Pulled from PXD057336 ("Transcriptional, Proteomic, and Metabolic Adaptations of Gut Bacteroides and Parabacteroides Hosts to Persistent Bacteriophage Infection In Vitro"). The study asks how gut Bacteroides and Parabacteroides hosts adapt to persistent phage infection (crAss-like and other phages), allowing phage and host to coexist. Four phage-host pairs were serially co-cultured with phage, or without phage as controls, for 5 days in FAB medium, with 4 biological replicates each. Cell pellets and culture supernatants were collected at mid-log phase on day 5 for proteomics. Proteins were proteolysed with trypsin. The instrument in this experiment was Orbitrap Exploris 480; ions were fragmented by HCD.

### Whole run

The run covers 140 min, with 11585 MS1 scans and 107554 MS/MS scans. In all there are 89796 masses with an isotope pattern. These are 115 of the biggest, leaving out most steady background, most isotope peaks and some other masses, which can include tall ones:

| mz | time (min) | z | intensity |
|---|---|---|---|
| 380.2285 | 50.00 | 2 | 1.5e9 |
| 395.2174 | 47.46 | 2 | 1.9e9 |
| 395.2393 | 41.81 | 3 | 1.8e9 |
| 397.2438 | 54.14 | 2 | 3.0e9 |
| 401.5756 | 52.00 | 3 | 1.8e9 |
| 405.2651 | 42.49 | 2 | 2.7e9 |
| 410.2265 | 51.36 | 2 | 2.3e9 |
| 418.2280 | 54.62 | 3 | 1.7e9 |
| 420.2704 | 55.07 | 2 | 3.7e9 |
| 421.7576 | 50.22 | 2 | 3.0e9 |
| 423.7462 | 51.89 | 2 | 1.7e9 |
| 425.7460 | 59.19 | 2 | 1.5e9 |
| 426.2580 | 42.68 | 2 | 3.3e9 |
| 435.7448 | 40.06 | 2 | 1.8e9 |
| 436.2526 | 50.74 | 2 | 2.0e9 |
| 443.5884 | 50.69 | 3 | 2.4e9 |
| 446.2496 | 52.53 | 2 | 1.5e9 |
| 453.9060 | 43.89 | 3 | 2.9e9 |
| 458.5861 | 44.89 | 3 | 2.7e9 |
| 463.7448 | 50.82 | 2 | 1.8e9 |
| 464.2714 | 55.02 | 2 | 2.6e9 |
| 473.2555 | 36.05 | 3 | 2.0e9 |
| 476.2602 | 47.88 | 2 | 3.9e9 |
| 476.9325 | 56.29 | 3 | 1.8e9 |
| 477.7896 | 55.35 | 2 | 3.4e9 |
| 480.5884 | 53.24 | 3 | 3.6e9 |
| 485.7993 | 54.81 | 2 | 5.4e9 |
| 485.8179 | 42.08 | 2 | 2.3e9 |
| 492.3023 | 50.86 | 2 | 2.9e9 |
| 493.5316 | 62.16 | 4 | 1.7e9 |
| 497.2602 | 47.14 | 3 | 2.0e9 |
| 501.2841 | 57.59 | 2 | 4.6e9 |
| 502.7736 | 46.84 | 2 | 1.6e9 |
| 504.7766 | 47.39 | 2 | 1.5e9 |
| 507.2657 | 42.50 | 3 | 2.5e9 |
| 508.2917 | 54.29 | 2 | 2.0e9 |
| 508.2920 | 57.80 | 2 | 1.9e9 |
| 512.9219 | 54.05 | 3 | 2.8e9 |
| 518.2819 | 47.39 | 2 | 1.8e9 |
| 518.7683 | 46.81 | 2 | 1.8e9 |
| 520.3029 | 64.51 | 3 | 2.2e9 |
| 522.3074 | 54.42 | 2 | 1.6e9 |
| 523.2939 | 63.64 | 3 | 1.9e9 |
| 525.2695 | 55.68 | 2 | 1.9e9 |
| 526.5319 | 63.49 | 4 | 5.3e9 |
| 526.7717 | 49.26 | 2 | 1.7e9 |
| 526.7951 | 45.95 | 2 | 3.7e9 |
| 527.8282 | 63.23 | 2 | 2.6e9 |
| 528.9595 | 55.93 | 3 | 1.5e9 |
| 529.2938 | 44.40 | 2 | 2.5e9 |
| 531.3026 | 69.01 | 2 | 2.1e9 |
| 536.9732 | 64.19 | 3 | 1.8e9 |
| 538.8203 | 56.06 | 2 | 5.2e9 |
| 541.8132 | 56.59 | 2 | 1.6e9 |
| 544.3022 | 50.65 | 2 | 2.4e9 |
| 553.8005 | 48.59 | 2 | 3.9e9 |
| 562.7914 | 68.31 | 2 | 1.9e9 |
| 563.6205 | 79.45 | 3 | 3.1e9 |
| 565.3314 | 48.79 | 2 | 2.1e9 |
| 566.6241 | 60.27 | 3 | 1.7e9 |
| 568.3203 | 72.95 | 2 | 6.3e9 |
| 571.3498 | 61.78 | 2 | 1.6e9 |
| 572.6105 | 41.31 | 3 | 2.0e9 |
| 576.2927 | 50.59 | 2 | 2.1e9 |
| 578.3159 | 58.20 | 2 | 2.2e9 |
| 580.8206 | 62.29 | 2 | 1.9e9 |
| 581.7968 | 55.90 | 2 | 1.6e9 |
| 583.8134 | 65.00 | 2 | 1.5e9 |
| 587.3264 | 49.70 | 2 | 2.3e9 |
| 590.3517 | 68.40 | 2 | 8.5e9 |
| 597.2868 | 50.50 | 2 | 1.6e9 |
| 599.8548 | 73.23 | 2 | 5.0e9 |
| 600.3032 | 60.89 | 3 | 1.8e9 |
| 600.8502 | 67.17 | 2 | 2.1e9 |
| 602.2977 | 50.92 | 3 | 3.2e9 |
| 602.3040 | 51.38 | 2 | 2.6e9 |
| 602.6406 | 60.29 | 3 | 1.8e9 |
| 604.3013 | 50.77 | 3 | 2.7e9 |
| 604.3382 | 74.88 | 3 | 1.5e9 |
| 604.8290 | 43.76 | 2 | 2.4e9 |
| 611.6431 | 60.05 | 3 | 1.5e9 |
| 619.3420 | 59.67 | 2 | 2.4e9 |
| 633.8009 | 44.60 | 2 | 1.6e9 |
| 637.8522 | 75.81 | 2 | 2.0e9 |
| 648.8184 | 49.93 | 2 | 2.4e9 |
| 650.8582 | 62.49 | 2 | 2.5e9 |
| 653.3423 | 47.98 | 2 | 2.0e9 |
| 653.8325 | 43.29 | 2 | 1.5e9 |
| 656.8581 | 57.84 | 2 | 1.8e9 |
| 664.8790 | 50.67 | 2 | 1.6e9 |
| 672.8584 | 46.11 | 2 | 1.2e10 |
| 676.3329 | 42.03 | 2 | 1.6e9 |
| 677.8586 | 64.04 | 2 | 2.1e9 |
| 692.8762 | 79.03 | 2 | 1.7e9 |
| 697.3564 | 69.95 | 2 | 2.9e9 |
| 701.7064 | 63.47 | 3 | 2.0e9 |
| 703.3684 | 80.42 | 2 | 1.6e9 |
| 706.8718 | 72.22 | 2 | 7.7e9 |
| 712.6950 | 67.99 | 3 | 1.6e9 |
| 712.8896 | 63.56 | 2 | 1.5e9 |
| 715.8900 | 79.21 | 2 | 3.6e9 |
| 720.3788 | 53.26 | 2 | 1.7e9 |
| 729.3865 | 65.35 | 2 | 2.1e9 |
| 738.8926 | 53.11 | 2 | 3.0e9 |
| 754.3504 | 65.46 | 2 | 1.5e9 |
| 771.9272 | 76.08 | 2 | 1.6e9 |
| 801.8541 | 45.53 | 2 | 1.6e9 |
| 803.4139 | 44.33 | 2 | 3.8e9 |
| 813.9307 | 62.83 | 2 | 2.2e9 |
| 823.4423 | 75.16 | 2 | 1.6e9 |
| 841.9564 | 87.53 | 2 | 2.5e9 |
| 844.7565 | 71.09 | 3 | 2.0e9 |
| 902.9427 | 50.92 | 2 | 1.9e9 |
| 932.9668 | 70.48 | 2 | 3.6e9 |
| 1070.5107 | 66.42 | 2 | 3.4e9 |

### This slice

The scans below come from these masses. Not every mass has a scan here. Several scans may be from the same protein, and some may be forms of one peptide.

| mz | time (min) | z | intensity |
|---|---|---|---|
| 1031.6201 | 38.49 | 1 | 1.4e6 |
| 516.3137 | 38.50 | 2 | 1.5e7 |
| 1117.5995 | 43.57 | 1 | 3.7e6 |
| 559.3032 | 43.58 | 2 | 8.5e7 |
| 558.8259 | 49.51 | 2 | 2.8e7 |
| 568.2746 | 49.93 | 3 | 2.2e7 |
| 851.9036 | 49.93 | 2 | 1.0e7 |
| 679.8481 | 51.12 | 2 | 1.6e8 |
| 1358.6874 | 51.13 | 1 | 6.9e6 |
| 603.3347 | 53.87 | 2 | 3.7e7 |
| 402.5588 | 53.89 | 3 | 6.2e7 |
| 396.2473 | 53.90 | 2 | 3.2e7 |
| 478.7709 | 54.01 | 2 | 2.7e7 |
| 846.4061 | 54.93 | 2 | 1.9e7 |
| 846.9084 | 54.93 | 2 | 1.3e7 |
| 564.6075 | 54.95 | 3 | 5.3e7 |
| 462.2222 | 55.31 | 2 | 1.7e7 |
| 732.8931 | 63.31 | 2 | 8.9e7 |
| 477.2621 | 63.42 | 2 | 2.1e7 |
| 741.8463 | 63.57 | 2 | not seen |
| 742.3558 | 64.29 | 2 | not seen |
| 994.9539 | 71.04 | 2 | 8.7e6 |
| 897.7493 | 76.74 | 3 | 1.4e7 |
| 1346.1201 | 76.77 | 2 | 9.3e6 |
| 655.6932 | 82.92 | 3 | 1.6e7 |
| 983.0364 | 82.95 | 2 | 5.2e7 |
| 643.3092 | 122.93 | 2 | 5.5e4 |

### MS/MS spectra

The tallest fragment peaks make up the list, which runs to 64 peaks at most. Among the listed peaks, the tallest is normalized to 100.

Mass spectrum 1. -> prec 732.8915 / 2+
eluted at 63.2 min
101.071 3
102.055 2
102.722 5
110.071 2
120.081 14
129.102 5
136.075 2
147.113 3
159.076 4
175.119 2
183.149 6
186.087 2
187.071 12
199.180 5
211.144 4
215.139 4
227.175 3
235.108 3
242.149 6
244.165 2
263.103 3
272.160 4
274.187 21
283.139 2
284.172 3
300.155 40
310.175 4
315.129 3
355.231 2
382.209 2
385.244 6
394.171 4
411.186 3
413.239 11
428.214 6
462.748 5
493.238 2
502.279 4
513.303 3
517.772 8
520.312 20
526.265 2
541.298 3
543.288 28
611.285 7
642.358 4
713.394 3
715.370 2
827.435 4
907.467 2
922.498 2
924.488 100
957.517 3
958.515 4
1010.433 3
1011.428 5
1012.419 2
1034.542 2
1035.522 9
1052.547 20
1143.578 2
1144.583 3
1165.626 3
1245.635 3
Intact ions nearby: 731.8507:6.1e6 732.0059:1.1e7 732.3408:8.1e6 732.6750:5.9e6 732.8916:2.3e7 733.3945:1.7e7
First choice: GELIQPNAVPGDVR
Reliability: 99%
Protein: TonB-dependent receptor (EAJ06_08915, A0A4Q5HGS1, Bacteroides intestinalis)
Explained peaks: imm. Q at 101.071; imm. E at 102.055; a2 at 159.076; y1 at 175.119; internal NA at 186.087; b2 at 187.071; internal LI-CO at 199.180; internal LI at 227.175; internal IQ at 242.149; a3 at 272.160; y2 at 274.187; internal PNA at 283.139; b3 at 300.155; internal LIQ at 355.231; internal PNAV at 382.209; a4 at 385.244; b4 at 413.239; y9++ at 462.748; a5 at 513.303; y10-H2O++ at 517.772; y5-NH3 at 526.265; b5 at 541.298; y5 at 543.288; y6 at 642.358; y7 at 713.394; y8 at 827.435; y9-NH3 at 907.467; b9 at 922.498; y9 at 924.488; y10-H2O at 1034.542; y10-NH3 at 1035.522; y10 at 1052.547; y11 at 1165.626

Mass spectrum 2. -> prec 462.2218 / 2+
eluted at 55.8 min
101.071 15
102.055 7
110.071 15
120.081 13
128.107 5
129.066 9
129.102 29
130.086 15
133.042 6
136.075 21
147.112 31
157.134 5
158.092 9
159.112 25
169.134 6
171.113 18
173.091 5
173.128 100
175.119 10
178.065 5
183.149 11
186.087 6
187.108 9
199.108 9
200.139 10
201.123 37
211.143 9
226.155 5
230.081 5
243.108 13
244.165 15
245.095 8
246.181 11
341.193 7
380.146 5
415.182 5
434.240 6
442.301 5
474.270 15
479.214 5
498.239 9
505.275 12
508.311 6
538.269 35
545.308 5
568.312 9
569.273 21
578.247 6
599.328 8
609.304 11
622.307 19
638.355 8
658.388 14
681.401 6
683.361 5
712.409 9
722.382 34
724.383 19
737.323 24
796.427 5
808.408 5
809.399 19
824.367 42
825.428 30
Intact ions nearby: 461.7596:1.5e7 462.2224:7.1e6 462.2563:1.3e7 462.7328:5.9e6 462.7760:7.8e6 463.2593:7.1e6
First choice: VSDWNFR
Reliability: 90%
Protein: TonB-dependent receptor (EAJ06_08915, A0A4Q5HGS1, Bacteroides intestinalis)
Explained peaks: imm. F at 120.081; y1-NH3 at 158.092; a2 at 159.112; y1 at 175.119; b2 at 187.108; y4 at 622.307; y6 at 824.367

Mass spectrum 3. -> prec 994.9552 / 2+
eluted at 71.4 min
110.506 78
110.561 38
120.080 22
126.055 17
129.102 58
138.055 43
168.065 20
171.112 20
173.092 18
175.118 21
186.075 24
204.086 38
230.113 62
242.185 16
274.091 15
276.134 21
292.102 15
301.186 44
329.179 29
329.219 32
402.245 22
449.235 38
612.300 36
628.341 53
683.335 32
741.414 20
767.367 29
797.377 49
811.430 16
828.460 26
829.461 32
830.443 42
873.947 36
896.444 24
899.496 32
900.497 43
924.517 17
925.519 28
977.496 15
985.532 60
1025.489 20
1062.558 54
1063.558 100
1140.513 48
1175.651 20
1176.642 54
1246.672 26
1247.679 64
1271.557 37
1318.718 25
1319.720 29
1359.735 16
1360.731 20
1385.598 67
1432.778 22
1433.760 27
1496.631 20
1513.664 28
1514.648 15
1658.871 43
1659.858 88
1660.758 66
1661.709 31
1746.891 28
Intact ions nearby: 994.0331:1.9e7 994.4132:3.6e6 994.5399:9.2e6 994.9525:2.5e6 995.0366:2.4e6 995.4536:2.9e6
First choice: TAGVFQNMDEVNAYTNSK
Reliability: 99%
Protein: TonB-dependent receptor (EAJ06_08915, A0A4Q5HGS1, Bacteroides intestinalis)
Explained peaks: imm. F at 120.080; y1-H2O at 129.102; b2 at 173.092; b3 at 230.113; a4 at 301.186; b4 at 329.179; y4 at 449.235; y5 at 612.300; y6 at 683.335; y7 at 797.377; y8 at 896.444; y9 at 1025.489; y10 at 1140.513; y11 at 1271.557; y12 at 1385.598; y13-NH3 at 1496.631; y13 at 1513.664
Likely also present: KLSPENAAIYASLPEGVAR (2+, m/z 993.54): y1 at 175.118; b2 at 242.185; b3 at 329.219; y4 at 402.245; y6 at 628.341; b8 at 811.430; y8 at 828.460; y9 at 899.496; b9 at 924.517; y10 at 1062.558; y12 at 1246.672

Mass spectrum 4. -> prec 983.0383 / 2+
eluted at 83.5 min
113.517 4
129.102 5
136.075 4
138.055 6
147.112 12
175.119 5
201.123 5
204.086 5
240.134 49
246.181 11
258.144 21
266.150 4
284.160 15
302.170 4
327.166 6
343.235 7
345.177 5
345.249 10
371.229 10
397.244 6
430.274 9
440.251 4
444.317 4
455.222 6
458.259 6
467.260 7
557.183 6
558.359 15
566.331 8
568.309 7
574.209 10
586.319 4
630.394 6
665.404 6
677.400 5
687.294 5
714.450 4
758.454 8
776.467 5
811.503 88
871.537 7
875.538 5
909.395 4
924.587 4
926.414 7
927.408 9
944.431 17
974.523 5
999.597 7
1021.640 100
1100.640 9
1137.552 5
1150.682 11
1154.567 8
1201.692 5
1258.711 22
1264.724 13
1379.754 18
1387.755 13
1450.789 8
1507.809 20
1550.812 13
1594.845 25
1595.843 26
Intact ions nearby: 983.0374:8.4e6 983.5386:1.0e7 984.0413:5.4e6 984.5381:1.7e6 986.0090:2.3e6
First choice: GTVISGADNEPLPGVNVVVK
Reliability: 99%
Protein: TonB-dependent receptor (EAJ06_08915, A0A4Q5HGS1, Bacteroides intestinalis)
Explained peaks: y1-H2O at 129.102; y1 at 147.112; internal TV at 201.123; b3-H2O at 240.134; y2 at 246.181; b3 at 258.144; a4 at 343.235; y3 at 345.249; b4 at 371.229; b5-H2O at 440.251; y4 at 444.317; b5 at 458.259; internal PGVNV at 467.260; y5 at 558.359; internal PGVNVV at 566.331; b7-H2O at 568.309; b7 at 586.319; y7 at 714.450; y8 at 811.503; y9 at 924.587; b10-H2O at 926.414; b10-NH3 at 927.408; b10 at 944.431; prec-NH3++ at 974.523; y10 at 1021.640; y11 at 1150.682; b12 at 1154.567; y12 at 1264.724; y13 at 1379.754; y14 at 1450.789; y15 at 1507.809; y16 at 1594.845; y16 isotope at 1595.843

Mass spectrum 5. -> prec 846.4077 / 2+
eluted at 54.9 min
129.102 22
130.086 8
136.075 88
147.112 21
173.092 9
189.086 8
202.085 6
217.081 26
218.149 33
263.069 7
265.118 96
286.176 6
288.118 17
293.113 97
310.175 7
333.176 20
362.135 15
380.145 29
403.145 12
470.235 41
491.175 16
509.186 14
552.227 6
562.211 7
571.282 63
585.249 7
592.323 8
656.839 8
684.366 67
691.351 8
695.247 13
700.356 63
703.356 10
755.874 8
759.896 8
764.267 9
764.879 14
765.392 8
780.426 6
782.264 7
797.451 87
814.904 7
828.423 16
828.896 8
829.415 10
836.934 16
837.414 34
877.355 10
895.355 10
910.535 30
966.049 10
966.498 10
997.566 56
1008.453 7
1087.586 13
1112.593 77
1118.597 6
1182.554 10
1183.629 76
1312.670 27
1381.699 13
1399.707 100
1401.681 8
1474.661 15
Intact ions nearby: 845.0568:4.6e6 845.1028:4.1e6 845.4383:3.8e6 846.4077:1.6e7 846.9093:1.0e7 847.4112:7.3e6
First choice: YESEADSIILTHDAK
Reliability: 99%
Protein: 4-hydroxy-tetrahydrodipicolinate reductase (dapB, A0A6N2WZS3, Bacteroides intestinalis)
Explained peaks: y1-H2O at 129.102; y1-NH3 at 130.086; imm. Y at 136.075; y1 at 147.112; internal ES-CO at 189.086; internal ES at 217.081; y2 at 218.149; a2 at 265.118; internal SEA at 288.118; b2 at 293.113; y3 at 333.176; b3-H2O at 362.135; b3 at 380.145; internal SEAD at 403.145; y4 at 470.235; b4-H2O at 491.175; b4 at 509.186; b5-H2O at 562.211; y5 at 571.282; y11++ at 592.323; y12++ at 656.839; y6 at 684.366; y13-H2O++ at 691.351; b6 at 695.247; y13++ at 700.356; y14-H2O++ at 755.874; b7-H2O at 764.267; y14++ at 764.879; y7-NH3 at 780.426; y7 at 797.451; b8-H2O at 877.355; y8 at 910.535; y9 at 997.566; b9 at 1008.453; y10 at 1112.593; y11 at 1183.629; y12 at 1312.670; y13-H2O at 1381.699; y13 at 1399.707; b13 at 1474.661

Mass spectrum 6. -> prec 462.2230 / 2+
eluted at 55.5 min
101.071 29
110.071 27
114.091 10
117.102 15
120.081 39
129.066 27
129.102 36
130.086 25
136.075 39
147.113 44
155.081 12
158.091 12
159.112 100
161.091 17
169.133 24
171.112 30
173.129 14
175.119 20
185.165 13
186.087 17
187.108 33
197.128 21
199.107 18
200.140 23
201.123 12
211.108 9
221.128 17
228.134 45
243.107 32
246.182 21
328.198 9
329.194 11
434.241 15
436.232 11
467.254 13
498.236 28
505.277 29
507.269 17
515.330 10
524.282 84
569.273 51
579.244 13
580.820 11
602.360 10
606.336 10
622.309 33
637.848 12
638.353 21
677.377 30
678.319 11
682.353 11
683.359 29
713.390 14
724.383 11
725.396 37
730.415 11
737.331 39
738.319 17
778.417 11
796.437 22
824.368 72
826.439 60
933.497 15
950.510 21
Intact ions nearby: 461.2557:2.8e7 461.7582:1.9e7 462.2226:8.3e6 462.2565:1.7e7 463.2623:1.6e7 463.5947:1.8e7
The same precursor as scan 2 and at about the same time. Recurring here: that scan's b2, y1, y4 and y6.
First choice: VSDWNFR
Reliability: 99%
Protein: TonB-dependent receptor (EAJ06_08915, A0A4Q5HGS1, Bacteroides intestinalis)
Explained peaks: imm. F at 120.081; y1-NH3 at 158.091; a2 at 159.112; y1 at 175.119; b2 at 187.108; y3 at 436.232; y4 at 622.309; y5 at 737.331; y6 at 824.368

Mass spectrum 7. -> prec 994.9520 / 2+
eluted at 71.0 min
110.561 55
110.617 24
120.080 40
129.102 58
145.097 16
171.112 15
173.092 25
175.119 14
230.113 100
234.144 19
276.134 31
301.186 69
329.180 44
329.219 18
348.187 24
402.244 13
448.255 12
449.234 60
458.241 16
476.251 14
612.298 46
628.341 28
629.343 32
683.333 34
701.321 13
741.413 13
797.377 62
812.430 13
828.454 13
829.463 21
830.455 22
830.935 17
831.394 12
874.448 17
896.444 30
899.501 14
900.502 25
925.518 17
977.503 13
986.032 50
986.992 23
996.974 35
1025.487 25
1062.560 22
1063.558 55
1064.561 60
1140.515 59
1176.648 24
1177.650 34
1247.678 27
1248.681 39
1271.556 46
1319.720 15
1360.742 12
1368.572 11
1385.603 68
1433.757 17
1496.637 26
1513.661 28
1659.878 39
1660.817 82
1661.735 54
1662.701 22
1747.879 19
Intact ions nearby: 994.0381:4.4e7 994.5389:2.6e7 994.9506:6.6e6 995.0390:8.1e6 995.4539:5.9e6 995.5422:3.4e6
The same precursor as scan 3 and at about the same time. The peaks in common include that scan's y6, y7, y8, y9, y10, y11, y12 and y13.
First choice: TAGVFQNMDEVNAYTNSK
Reliability: 99%
Protein: TonB-dependent receptor (EAJ06_08915, A0A4Q5HGS1, Bacteroides intestinalis)
Explained peaks: imm. F at 120.080; y1-H2O at 129.102; a2 at 145.097; b2 at 173.092; b3 at 230.113; y2 at 234.144; internal FQ at 276.134; a4 at 301.186; b4 at 329.180; y3 at 348.187; a5 at 448.255; y4 at 449.234; b5-H2O at 458.241; b5 at 476.251; y5 at 612.298; y6 at 683.333; b7-NH3 at 701.321; y7 at 797.377; y8 at 896.444; y9 at 1025.487; y10 at 1140.515; y11 at 1271.556; y12-NH3 at 1368.572; y12 at 1385.603; y13-NH3 at 1496.637; y13 at 1513.661
Likely also present: KLSPENAAIYASLPEGVAR (2+, m/z 993.54): y1 at 175.119; b3 at 329.219; y4 at 402.244; y6 at 628.341; y8 at 828.454; y10 at 1062.560

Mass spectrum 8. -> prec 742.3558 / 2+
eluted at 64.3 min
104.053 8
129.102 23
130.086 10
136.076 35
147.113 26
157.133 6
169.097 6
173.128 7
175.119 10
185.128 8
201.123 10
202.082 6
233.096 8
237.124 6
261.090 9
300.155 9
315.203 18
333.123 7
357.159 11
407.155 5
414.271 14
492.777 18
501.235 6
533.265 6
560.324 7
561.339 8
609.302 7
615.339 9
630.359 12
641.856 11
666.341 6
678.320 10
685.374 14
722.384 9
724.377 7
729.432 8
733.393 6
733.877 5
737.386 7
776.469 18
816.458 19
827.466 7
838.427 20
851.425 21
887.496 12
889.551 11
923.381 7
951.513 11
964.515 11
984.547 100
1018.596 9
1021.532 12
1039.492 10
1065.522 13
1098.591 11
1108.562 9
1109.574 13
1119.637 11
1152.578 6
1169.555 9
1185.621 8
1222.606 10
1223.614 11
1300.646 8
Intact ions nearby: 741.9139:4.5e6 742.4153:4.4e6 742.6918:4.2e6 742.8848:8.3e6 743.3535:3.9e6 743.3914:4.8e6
First choice: MENSGIELEAAYR as its M+1 isotope
Reliability: 90%
Protein: TonB-dependent receptor (EAJ06_08915, A0A4Q5HGS1, Bacteroides intestinalis)
Explained peaks: imm. M at 104.053; imm. Y at 136.076; y1 at 175.119; a2 at 233.096; b2 at 261.090; y5 at 609.302; y6 at 722.384; y7 at 851.425; y8 at 964.515; y9 at 1021.532; y10 at 1108.562; y10 isotope at 1109.574; y11 at 1222.606; y11 isotope at 1223.614

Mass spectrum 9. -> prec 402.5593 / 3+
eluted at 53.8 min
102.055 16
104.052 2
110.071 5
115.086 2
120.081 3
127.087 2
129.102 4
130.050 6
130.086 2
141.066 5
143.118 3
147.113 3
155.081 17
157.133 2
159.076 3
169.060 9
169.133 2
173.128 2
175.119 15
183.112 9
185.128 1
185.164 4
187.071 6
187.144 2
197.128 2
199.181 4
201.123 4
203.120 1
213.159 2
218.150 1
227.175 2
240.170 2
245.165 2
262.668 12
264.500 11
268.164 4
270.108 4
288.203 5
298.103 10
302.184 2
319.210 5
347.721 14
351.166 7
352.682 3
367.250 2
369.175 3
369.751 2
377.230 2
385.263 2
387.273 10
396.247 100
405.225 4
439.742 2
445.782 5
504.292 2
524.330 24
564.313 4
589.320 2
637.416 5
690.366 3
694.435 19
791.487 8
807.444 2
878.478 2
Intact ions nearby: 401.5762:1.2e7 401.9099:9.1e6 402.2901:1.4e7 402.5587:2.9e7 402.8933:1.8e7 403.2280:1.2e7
First choice: EGEVPGIHVIR
Reliability: 99%
Protein: 4-hydroxy-tetrahydrodipicolinate reductase (dapB, A0A6N2WZS3, Bacteroides intestinalis)
Explained peaks: a1 at 102.055; imm. H at 110.071; internal PG-CO at 127.087; internal PG at 155.081; a2 at 159.076; b2-H2O at 169.060; internal VP-CO at 169.133; y1 at 175.119; internal VI-CO at 185.164; b2 at 187.071; internal VP at 197.128; internal VI at 213.159; y4++ at 262.668; internal PGI at 268.164; y2 at 288.203; b3-H2O at 298.103; y5++ at 319.210; y6++ at 347.721; y3 at 387.273; y7++ at 396.247; internal PGIH at 405.225; y8++ at 445.782; internal PGIHV at 504.292; y4 at 524.330; y5 at 637.416; y6 at 694.435; y7 at 791.487

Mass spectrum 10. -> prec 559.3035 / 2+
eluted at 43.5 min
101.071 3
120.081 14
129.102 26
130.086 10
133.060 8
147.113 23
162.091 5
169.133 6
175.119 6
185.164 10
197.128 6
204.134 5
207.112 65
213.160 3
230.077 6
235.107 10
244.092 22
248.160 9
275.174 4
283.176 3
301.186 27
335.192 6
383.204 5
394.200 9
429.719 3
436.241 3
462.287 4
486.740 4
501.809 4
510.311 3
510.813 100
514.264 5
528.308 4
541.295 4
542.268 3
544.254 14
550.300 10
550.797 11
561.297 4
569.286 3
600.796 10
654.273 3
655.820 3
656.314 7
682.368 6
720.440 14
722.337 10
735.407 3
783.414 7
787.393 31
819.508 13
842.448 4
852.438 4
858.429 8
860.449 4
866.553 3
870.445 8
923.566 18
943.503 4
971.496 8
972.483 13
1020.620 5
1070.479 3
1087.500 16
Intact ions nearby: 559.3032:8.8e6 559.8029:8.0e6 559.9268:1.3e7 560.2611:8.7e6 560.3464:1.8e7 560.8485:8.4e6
First choice: RPEWLTSTK
Reliability: 99%
Protein: TonB-dependent receptor (EAJ06_08915, A0A4Q5HGS1, Bacteroides intestinalis)
Explained peaks: y1-H2O at 129.102; y1-NH3 at 130.086; y1 at 147.113; y2 at 248.160; y3 at 335.192; b3 at 383.204; y4 at 436.241; prec-H2O++ at 550.300; prec-NH3++ at 550.797; b4 at 569.286; b5 at 682.368; y6 at 735.407; b6 at 783.414; a7 at 842.448; b7-H2O at 852.438; b7 at 870.445; a8 at 943.503; b8 at 971.496

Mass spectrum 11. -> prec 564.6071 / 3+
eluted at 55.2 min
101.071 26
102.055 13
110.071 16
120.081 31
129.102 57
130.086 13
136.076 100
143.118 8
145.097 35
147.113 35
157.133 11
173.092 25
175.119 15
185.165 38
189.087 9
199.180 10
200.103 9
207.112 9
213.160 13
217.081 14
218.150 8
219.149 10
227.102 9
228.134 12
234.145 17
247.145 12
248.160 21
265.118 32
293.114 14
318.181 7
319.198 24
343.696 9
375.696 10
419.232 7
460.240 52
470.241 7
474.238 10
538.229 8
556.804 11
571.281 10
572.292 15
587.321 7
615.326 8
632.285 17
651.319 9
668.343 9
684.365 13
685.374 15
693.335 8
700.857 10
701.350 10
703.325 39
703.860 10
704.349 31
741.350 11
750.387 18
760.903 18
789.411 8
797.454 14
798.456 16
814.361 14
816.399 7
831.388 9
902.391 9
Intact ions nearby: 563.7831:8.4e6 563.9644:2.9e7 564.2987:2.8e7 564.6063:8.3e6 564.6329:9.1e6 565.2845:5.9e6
The same neutral mass as scan 5, at another charge and at about the same time. The peaks in common include scan 5's b2, y1, y2, y4, y5, y6 and y7.
First choice: YESEADSIILTHDAK
Reliability: 99%
Protein: 4-hydroxy-tetrahydrodipicolinate reductase (dapB, A0A6N2WZS3, Bacteroides intestinalis)
Explained peaks: imm. E at 102.055; imm. H at 110.071; y1-H2O at 129.102; y1-NH3 at 130.086; imm. Y at 136.076; y1 at 147.113; y2 at 218.150; a2 at 265.118; b2 at 293.114; y4 at 470.241; y10++ at 556.804; y5 at 571.281; y6 at 684.365; y7 at 797.454
Likely also present: VIKDFM(+15.99)IQAGDPESK (3+, m/z 565.29): b2 at 213.160; y2 at 234.145; y4 at 460.240; y6 at 632.285; y7 at 703.325; b6 at 750.387; y8 at 831.388

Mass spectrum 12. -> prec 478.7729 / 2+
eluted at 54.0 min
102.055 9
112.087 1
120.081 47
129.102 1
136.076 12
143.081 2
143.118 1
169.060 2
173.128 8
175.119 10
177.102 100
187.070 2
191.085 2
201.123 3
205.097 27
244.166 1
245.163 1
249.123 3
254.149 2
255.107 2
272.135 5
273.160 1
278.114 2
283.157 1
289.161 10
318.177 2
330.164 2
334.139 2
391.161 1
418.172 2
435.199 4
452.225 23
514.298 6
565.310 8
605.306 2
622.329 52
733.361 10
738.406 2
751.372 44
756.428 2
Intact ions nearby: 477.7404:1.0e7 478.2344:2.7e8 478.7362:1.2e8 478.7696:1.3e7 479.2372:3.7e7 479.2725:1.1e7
First choice: SLEIPVNGK
Reliability: 90%
Protein: TonB-dependent receptor (EAJ06_08915, A0A4Q5HGS1, Bacteroides intestinalis)
Explained peaks: imm. E at 102.055; y1-H2O at 129.102; a2 at 173.128; b2 at 201.123; y3 at 318.177; b3 at 330.164; y5 at 514.298; y7-H2O at 738.406; y7 at 756.428
Likely also present: GFEGLYNR (2+, m/z 478.23): y1 at 175.119; b2 at 205.097; y2 at 289.161; b3 at 334.139; b4 at 391.161; y3 at 452.225; y4 at 565.310; y5 at 622.329; y6 at 751.372

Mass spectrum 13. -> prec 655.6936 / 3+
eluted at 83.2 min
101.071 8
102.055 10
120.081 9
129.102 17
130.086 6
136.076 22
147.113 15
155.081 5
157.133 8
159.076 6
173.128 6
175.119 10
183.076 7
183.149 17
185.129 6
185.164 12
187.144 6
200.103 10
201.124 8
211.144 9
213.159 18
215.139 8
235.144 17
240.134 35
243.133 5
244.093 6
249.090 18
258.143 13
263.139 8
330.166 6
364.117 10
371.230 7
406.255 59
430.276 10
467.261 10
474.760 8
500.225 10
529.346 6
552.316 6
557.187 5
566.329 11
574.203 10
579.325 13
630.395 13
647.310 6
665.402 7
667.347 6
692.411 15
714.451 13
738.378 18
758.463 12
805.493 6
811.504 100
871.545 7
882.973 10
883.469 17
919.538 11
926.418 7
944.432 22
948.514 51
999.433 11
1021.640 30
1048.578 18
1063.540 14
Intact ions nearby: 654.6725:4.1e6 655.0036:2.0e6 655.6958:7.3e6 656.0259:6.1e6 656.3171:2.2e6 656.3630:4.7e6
Same neutral mass as scan 4, in a different charge state and at about the same time. Shared peaks include scan 4's b3, b4, b10, y1, y7, y8 and y10.
First choice: GTVISGADNEPLPGVNVVVK
Reliability: 90%
Protein: TonB-dependent receptor (EAJ06_08915, A0A4Q5HGS1, Bacteroides intestinalis)
Explained peaks: imm. E at 102.055; y1-H2O at 129.102; y1-NH3 at 130.086; y1 at 147.113; b2 at 159.076; y3++ at 173.128; b3-H2O at 240.134; internal GAD at 244.093; b3 at 258.143; b4 at 371.230; y8++ at 406.255; internal PGVNV at 467.261; internal PGVNVV at 566.329; y7 at 714.451; y8 at 811.504; b10-H2O at 926.418; b10 at 944.432; y10 at 1021.640
Likely also present: M(+15.99)TDPIADYLTR (2+, m/z 656.31): y1 at 175.119; b2 at 249.090; b3 at 364.117; y4 at 552.316; y6 at 738.378; y8 at 948.514; y9 at 1063.540

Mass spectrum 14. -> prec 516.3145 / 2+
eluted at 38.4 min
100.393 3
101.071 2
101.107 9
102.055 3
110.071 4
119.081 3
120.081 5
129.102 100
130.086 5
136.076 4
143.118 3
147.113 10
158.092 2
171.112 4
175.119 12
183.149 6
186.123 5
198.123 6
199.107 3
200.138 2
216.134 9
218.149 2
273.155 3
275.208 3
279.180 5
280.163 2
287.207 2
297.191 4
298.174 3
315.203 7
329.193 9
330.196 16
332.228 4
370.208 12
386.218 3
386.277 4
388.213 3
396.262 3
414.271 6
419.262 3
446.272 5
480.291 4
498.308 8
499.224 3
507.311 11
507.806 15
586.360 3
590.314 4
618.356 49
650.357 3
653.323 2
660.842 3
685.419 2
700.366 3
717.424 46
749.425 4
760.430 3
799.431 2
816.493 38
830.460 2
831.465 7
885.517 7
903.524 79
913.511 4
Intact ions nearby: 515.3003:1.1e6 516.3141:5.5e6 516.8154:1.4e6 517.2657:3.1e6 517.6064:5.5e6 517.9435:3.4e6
First choice: KSVVTASIAR
Reliability: 99%
Protein: TonB-dependent receptor (EAJ06_08915, A0A4Q5HGS1, Bacteroides intestinalis)
Explained peaks: a1 at 101.107; y1-NH3 at 158.092; y1 at 175.119; b2-H2O at 198.123; b2-NH3 at 199.107; b2 at 216.134; a3 at 287.207; b3-H2O at 297.191; b3-NH3 at 298.174; b3 at 315.203; a4 at 386.277; b4-H2O at 396.262; b4 at 414.271; y4 at 446.272; prec-H2O++ at 507.311; prec-NH3++ at 507.806; b6 at 586.360; y6 at 618.356; y7 at 717.424; y8 at 816.493; y9-H2O at 885.517; y9 at 903.524

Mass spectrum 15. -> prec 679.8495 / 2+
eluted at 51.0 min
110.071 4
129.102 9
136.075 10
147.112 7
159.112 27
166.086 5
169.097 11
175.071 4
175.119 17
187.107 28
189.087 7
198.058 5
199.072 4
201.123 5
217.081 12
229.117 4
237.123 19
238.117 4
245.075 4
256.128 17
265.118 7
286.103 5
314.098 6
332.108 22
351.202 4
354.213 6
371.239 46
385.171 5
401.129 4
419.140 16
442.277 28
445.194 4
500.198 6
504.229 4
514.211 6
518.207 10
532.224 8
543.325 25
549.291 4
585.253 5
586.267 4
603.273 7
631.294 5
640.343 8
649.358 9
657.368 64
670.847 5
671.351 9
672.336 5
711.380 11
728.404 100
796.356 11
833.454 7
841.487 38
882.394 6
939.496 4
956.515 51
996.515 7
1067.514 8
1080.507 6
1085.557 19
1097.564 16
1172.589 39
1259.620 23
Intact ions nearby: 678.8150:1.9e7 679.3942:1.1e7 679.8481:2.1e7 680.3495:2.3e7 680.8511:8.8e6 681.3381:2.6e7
First choice: VSSEDLANTAPVR
Reliability: 99%
Protein: TonB-dependent receptor (EAJ06_08915, A0A4Q5HGS1, Bacteroides intestinalis)
Explained peaks: a2 at 159.112; b2-H2O at 169.097; internal SS at 175.071; y1 at 175.119; b2 at 187.107; internal SE-CO at 189.087; internal SE-H2O at 199.072; internal DL-CO at 201.123; internal SE at 217.081; internal DL at 229.117; internal ED at 245.075; b3-H2O at 256.128; internal SED-H2O at 314.098; internal SED at 332.108; y3-NH3 at 354.213; y3 at 371.239; b4-H2O at 385.171; internal SSED at 419.140; y4 at 442.277; internal SEDL at 445.194; b5-H2O at 500.198; b5 at 518.207; y5 at 543.325; b6 at 631.294; y6-NH3 at 640.343; y6 at 657.368; prec-H2O++ at 670.847; y7-NH3 at 711.380; y7 at 728.404; y8 at 841.487; y9-NH3 at 939.496; y9 at 956.515; y10 at 1085.557; y11 at 1172.589; y12 at 1259.620

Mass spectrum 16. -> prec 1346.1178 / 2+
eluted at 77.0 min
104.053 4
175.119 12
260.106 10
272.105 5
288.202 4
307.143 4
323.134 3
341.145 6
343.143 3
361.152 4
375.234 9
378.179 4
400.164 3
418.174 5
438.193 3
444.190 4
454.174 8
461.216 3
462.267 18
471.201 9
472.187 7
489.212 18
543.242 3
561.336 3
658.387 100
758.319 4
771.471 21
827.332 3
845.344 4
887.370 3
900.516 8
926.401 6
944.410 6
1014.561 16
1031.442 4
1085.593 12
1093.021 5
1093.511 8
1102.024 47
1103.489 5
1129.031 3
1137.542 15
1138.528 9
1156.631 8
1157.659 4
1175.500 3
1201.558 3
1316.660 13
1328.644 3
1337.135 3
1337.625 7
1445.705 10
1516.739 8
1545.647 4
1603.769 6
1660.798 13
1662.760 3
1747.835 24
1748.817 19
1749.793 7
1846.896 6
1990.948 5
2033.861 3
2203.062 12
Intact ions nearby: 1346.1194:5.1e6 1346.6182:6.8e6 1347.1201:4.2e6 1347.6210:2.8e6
First choice: GTMQAPDGSVSGSAEC(+57.02)AANELPVSSIR
Reliability: 99%
Protein: 4-hydroxy-tetrahydrodipicolinate reductase (dapB, A0A6N2WZS3, Bacteroides intestinalis)
Explained peaks: imm. M at 104.053; y1 at 175.119; internal MQ at 260.106; b3-H2O at 272.105; y2 at 288.202; internal APDG at 341.145; internal TMQ-H2O at 343.143; internal TMQ at 361.152; y3 at 375.234; b4-H2O at 400.164; b4 at 418.174; a5 at 461.216; y4 at 462.267; b5-H2O at 471.201; b5-NH3 at 472.187; b5 at 489.212; internal PDGSVS at 543.242; y5 at 561.336; y6 at 658.387; b8 at 758.319; y7 at 771.471; b9-H2O at 827.332; b9 at 845.344; y8 at 900.516; b10-H2O at 926.401; b10 at 944.410; y9 at 1014.561; b11 at 1031.442; y10 at 1085.593; y22-H2O++ at 1093.021; y22-NH3++ at 1093.511; y22++ at 1102.024; y23-NH3++ at 1129.031; y23++ at 1137.542; y11 at 1156.631; b13 at 1175.500; y24++ at 1201.558; y12 at 1316.660; y13 at 1445.705; y14 at 1516.739; y15 at 1603.769; y16 at 1660.798; y17 at 1747.835; y18 at 1846.896; y20 at 1990.948; b21 at 2033.861

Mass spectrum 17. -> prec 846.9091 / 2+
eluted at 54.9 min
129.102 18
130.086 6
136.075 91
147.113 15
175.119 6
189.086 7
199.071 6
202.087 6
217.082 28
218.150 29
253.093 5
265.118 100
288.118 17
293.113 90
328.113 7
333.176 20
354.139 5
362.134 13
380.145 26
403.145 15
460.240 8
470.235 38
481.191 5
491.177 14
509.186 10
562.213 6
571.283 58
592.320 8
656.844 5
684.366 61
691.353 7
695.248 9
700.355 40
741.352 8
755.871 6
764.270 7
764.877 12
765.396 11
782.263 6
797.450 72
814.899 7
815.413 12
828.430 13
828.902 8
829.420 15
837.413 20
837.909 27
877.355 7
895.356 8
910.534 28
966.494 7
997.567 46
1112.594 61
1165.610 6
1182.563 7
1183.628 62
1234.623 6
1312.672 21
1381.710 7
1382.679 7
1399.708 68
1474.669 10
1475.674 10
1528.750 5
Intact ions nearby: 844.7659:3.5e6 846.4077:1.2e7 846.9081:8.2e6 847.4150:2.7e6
First choice: YESEADSIILTHDAK as its M+1 isotope
Reliability: 99%
Protein: 4-hydroxy-tetrahydrodipicolinate reductase (dapB, A0A6N2WZS3, Bacteroides intestinalis)
Explained peaks: y1-H2O at 129.102; y1-NH3 at 130.086; imm. Y at 136.075; y1 at 147.113; internal ES-CO at 189.086; internal ES-H2O at 199.071; internal ES at 217.082; y2 at 218.150; internal HD at 253.093; a2 at 265.118; internal SEA at 288.118; b2 at 293.113; y3 at 333.176; internal THD at 354.139; b3-H2O at 362.134; b3 at 380.145; internal SEAD at 403.145; y4 at 470.235; a4 at 481.191; b4-H2O at 491.177; b4 at 509.186; b5-H2O at 562.213; y5 at 571.283; y11++ at 592.320; y12++ at 656.844; y6 at 684.366; y13-H2O++ at 691.353; b6 at 695.248; y13++ at 700.355; y14-H2O++ at 755.871; b7-H2O at 764.270; y14++ at 764.877; y7 at 797.450; b8-H2O at 877.355; y8 at 910.534; y9 at 997.567; y10 at 1112.594; y11-H2O at 1165.610; y11 at 1183.628; y12 at 1312.672; y13-NH3 at 1382.679; y13 at 1399.708; b13 at 1474.669; b13 isotope at 1475.674; y14 at 1528.750

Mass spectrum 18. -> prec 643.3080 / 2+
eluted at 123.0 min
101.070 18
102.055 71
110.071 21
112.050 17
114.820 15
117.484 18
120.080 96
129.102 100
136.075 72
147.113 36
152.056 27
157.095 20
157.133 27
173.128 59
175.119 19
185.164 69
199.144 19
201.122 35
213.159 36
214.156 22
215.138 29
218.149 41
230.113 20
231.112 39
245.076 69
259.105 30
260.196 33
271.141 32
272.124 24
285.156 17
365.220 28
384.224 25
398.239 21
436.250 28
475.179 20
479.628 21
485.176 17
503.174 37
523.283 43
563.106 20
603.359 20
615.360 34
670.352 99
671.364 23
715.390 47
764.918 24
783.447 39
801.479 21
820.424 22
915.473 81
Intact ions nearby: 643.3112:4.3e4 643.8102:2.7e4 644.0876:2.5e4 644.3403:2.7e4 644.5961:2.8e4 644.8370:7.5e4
First choice: (-17.03)-QFDELFSAFAK
Reliability: 99%
Protein: ORF6N domain protein (BILFYP9_03697, A0A6N2WQC0, Bacteroides intestinalis)
Explained peaks: imm. Q at 101.070; imm. E at 102.055; imm. F at 120.080; y1-H2O at 129.102; y1 at 147.113; y2-NH3 at 201.122; y2 at 218.149; a2 at 231.112; b2 at 259.105; y3 at 365.220; y4 at 436.250; a4 at 475.179; b4-H2O at 485.176; b4 at 503.174; y5 at 523.283; y6 at 670.352; y7 at 783.447

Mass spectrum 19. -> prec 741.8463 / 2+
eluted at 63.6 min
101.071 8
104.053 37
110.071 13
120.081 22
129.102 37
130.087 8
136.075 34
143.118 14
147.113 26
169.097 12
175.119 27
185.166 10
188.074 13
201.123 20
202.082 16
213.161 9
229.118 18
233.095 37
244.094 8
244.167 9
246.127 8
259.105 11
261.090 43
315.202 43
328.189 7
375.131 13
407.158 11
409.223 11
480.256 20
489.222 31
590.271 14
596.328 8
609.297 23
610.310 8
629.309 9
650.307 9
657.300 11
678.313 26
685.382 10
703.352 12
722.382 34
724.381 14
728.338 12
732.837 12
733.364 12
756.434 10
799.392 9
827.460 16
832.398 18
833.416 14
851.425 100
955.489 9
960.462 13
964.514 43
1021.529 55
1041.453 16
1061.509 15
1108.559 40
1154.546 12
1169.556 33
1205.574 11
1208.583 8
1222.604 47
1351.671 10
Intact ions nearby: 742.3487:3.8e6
First choice: MENSGIELEAAYR
Reliability: 99%
Protein: TonB-dependent receptor (EAJ06_08915, A0A4Q5HGS1, Bacteroides intestinalis)
Explained peaks: imm. M at 104.053; imm. Y at 136.075; y1 at 175.119; internal NS at 202.082; a2 at 233.095; internal EN at 244.094; internal NSG at 259.105; b2 at 261.090; b3 at 375.131; y3 at 409.223; y4 at 480.256; y5 at 609.297; y6 at 722.382; prec-H2O++ at 732.837; y7-H2O at 833.416; y7 at 851.425; y8 at 964.514; y9 at 1021.529; y10 at 1108.559; y11-NH3 at 1205.574; y11 at 1222.604

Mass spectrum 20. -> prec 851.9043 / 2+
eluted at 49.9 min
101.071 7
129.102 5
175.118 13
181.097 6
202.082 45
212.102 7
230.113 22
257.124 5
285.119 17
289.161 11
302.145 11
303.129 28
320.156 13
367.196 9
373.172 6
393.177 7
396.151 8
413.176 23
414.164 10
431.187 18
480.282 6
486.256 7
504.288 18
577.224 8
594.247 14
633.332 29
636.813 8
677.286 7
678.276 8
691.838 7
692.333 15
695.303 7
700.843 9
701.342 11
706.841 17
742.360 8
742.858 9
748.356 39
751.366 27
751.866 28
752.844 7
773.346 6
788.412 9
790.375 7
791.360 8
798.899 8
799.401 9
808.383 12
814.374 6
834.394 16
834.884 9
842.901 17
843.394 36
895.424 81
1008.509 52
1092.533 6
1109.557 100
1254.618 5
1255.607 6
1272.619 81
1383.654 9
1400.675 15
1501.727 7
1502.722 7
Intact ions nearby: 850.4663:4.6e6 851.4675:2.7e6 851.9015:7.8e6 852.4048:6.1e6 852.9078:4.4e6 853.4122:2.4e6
First choice: SNTQYTLFDESKNR
Reliability: 99%
Protein: TonB-dependent receptor (EAJ06_08915, A0A4Q5HGS1, Bacteroides intestinalis)
Explained peaks: imm. Q at 101.071; y1 at 175.118; b2 at 202.082; internal TQ-H2O at 212.102; internal TQ at 230.113; b3-H2O at 285.119; y2 at 289.161; b3 at 303.129; internal TQY at 393.177; b4-H2O at 413.176; b4-NH3 at 414.164; b4 at 431.187; y4 at 504.288; b5-NH3 at 577.224; b5 at 594.247; y5 at 633.332; y10++ at 636.813; b6-H2O at 677.286; b6-NH3 at 678.276; y11-H2O++ at 691.838; y11-NH3++ at 692.333; b6 at 695.303; y11++ at 700.843; y11++ isotope at 701.342; y12-H2O++ at 742.360; y12-NH3++ at 742.858; y6 at 748.356; y12++ at 751.366; y12++ isotope at 751.866; b7-H2O at 790.375; b7-NH3 at 791.360; b7 at 808.383; prec-H2O++ at 842.901; prec-NH3++ at 843.394; y7 at 895.424; y8 at 1008.509; y9-NH3 at 1092.533; y9 at 1109.557; y10-H2O at 1254.618; y10 at 1272.619; y11-NH3 at 1383.654; y11 at 1400.675; y12 at 1501.727; y12 isotope at 1502.722

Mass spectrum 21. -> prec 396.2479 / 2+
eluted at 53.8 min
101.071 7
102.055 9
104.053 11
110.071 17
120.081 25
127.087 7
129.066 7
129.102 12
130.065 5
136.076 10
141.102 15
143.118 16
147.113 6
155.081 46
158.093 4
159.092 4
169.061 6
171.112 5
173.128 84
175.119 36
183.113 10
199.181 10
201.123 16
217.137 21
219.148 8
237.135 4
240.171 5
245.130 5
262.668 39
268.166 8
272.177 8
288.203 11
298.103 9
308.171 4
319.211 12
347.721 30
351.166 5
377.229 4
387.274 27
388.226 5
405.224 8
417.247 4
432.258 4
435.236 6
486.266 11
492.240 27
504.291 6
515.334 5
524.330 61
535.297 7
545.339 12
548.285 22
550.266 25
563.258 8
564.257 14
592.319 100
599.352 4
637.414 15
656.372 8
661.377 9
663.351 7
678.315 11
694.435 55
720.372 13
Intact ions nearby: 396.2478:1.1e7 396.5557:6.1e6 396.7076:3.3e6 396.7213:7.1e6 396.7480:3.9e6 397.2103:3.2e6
Relative to scan 9, the neutral mass is about 414.17 Da lighter. The two peak together, so the shorter may have broken off the longer in the ion source. Recurring here: that scan's y2, y3, y4, y4++, y5, y5++, y6 and y6++.
First choice: PGIHVIR
Reliability: 99%
Protein: 4-hydroxy-tetrahydrodipicolinate reductase (dapB, A0A6N2WZS3, Bacteroides intestinalis)
Explained peaks: imm. H at 110.071; a2 at 127.087; b2 at 155.081; y1-NH3 at 158.093; y1 at 175.119; a3 at 240.171; y4++ at 262.668; b3 at 268.166; y2 at 288.203; internal GIH at 308.171; y5++ at 319.211; y6++ at 347.721; a4 at 377.229; y3 at 387.274; b4 at 405.224; b5 at 504.291; y4 at 524.330; y5 at 637.414; y6 at 694.435

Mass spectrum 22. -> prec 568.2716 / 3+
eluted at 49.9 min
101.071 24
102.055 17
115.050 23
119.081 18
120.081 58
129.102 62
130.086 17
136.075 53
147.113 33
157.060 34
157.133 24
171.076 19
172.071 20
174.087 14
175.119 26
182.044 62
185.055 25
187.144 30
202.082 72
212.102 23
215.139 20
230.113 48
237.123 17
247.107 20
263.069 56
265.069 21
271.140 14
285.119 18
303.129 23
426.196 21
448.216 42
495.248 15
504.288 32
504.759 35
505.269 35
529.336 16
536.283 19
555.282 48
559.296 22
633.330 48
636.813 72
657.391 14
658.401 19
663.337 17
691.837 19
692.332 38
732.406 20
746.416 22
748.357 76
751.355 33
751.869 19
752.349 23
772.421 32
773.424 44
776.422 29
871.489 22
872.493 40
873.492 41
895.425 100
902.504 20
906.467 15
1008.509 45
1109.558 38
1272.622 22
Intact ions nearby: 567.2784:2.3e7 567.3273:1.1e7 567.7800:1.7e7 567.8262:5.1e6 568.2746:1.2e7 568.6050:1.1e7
Same neutral mass as scan 20, at another charge and at about the same time. The peaks in common include that scan's y4, y5, y6, y7, y8, y9, y10 and y10++.
First choice: SNTQYTLFDESKNR
Reliability: 99%
Protein: TonB-dependent receptor (EAJ06_08915, A0A4Q5HGS1, Bacteroides intestinalis)
Explained peaks: imm. Q at 101.071; imm. E at 102.055; imm. F at 120.081; imm. Y at 136.075; a2 at 174.087; y1 at 175.119; b2-NH3 at 185.055; internal TL-CO at 187.144; b2 at 202.082; internal TQ-H2O at 212.102; internal TL at 215.139; internal TQ at 230.113; b3-H2O at 285.119; b3 at 303.129; y7++ at 448.216; y4 at 504.288; y8++ at 504.759; y9++ at 555.282; y5 at 633.330; y10++ at 636.813; y11-H2O++ at 691.837; y11-NH3++ at 692.332; y6 at 748.357; y7 at 895.425; y8 at 1008.509; y9 at 1109.558; y10 at 1272.622
Likely also present: DM(+15.99)VDGAPSVVK (2+, m/z 567.28): y1 at 147.113; b2 at 263.069; y5 at 529.336; y7 at 657.391; y8 at 772.421; y9 at 871.489

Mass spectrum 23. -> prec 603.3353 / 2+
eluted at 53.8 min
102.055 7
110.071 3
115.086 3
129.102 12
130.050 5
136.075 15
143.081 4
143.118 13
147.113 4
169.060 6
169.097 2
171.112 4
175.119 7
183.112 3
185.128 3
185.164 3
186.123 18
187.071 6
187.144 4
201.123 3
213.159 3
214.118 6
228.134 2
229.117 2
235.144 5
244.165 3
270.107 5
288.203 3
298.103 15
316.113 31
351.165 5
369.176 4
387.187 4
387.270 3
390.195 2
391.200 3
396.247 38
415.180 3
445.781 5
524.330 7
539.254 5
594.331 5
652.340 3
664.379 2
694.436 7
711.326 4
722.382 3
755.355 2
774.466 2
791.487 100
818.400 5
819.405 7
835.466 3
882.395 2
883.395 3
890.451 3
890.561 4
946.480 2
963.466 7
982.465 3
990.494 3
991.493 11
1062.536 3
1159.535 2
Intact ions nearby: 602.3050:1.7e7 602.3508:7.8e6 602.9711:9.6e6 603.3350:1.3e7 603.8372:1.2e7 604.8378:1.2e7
The same neutral mass as scan 9, in a different charge state and at about the same time. Shared peaks include scan 9's y1, y2, y3, y4, y6, y7, y7++ and y8++.
First choice: EGEVPGIHVIR
Reliability: 99%
Protein: 4-hydroxy-tetrahydrodipicolinate reductase (dapB, A0A6N2WZS3, Bacteroides intestinalis)
Explained peaks: a1 at 102.055; imm. H at 110.071; internal GI-CO at 143.118; b2-H2O at 169.060; internal GI at 171.112; y1 at 175.119; internal VI-CO at 185.164; b2 at 187.071; internal EV-CO at 201.123; internal VI at 213.159; internal EV at 229.117; y2 at 288.203; b3-H2O at 298.103; b3 at 316.113; a4 at 387.187; y3 at 387.270; y7++ at 396.247; b4 at 415.180; y8++ at 445.781; y4 at 524.330; prec-H2O++ at 594.331; y6 at 694.436; y7-NH3 at 774.466; y7 at 791.487; b8 at 819.405; y8 at 890.561

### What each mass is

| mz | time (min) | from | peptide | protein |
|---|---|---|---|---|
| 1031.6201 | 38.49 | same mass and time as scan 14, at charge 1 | KSVVTASIAR | TonB-dependent receptor (A0A4Q5HGS1) |
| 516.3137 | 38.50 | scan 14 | KSVVTASIAR | TonB-dependent receptor (A0A4Q5HGS1) |
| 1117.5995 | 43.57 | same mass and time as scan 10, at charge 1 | RPEWLTSTK | TonB-dependent receptor (A0A4Q5HGS1) |
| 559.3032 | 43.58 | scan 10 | RPEWLTSTK | TonB-dependent receptor (A0A4Q5HGS1) |
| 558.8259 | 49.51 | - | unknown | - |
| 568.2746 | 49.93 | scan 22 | SNTQYTLFDESKNR | TonB-dependent receptor (A0A4Q5HGS1) |
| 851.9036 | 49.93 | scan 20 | SNTQYTLFDESKNR | TonB-dependent receptor (A0A4Q5HGS1) |
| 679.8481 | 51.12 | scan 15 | VSSEDLANTAPVR | TonB-dependent receptor (A0A4Q5HGS1) |
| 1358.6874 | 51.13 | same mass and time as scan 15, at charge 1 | VSSEDLANTAPVR | TonB-dependent receptor (A0A4Q5HGS1) |
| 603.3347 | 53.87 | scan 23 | EGEVPGIHVIR | dapB |
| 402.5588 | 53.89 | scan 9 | EGEVPGIHVIR | dapB |
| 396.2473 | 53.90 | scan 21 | PGIHVIR | dapB |
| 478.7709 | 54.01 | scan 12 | SLEIPVNGK | TonB-dependent receptor (A0A4Q5HGS1) |
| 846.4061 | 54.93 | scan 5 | YESEADSIILTHDAK | dapB |
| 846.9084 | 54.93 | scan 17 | YESEADSIILTHDAK as its M+1 isotope | dapB |
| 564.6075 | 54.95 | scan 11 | YESEADSIILTHDAK | dapB |
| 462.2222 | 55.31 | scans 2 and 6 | VSDWNFR | TonB-dependent receptor (A0A4Q5HGS1) |
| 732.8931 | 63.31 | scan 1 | GELIQPNAVPGDVR | TonB-dependent receptor (A0A4Q5HGS1) |
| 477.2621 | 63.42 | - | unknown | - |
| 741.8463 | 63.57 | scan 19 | MENSGIELEAAYR | TonB-dependent receptor (A0A4Q5HGS1) |
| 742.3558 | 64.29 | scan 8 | MENSGIELEAAYR as its M+1 isotope | TonB-dependent receptor (A0A4Q5HGS1) |
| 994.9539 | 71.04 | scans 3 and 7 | TAGVFQNMDEVNAYTNSK | TonB-dependent receptor (A0A4Q5HGS1) |
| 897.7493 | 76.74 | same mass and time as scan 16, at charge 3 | GTMQAPDGSVSGSAEC(+57.02)AANELPVSSIR | dapB |
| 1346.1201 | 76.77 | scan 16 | GTMQAPDGSVSGSAEC(+57.02)AANELPVSSIR | dapB |
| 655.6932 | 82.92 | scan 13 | GTVISGADNEPLPGVNVVVK | TonB-dependent receptor (A0A4Q5HGS1) |
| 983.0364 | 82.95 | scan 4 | GTVISGADNEPLPGVNVVVK | TonB-dependent receptor (A0A4Q5HGS1) |
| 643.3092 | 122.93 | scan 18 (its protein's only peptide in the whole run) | (-17.03)-QFDELFSAFAK | ORF6N domain protein (A0A6N2WQC0) (rests on one peptide) |

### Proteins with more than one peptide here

- Scans 1, 2, 3, 4, 6, 7, 8, 10, 12, 13, 14, 15, 19, 20 and 22: 10 peptides of TonB-dependent receptor (EAJ06_08915, A0A4Q5HGS1, Bacteroides intestinalis). These scans cover residues 27-46, 80-88, 115-137, 348-361, 653-661, 768-780, 783-789 and 839-870 of its 1051 residues.
- Scans 5, 9, 11, 16, 17, 21 and 23: 4 peptides of 4-hydroxy-tetrahydrodipicolinate reductase (dapB, A0A6N2WZS3, Bacteroides intestinalis). These scans cover residues 168-220 of its 253 residues.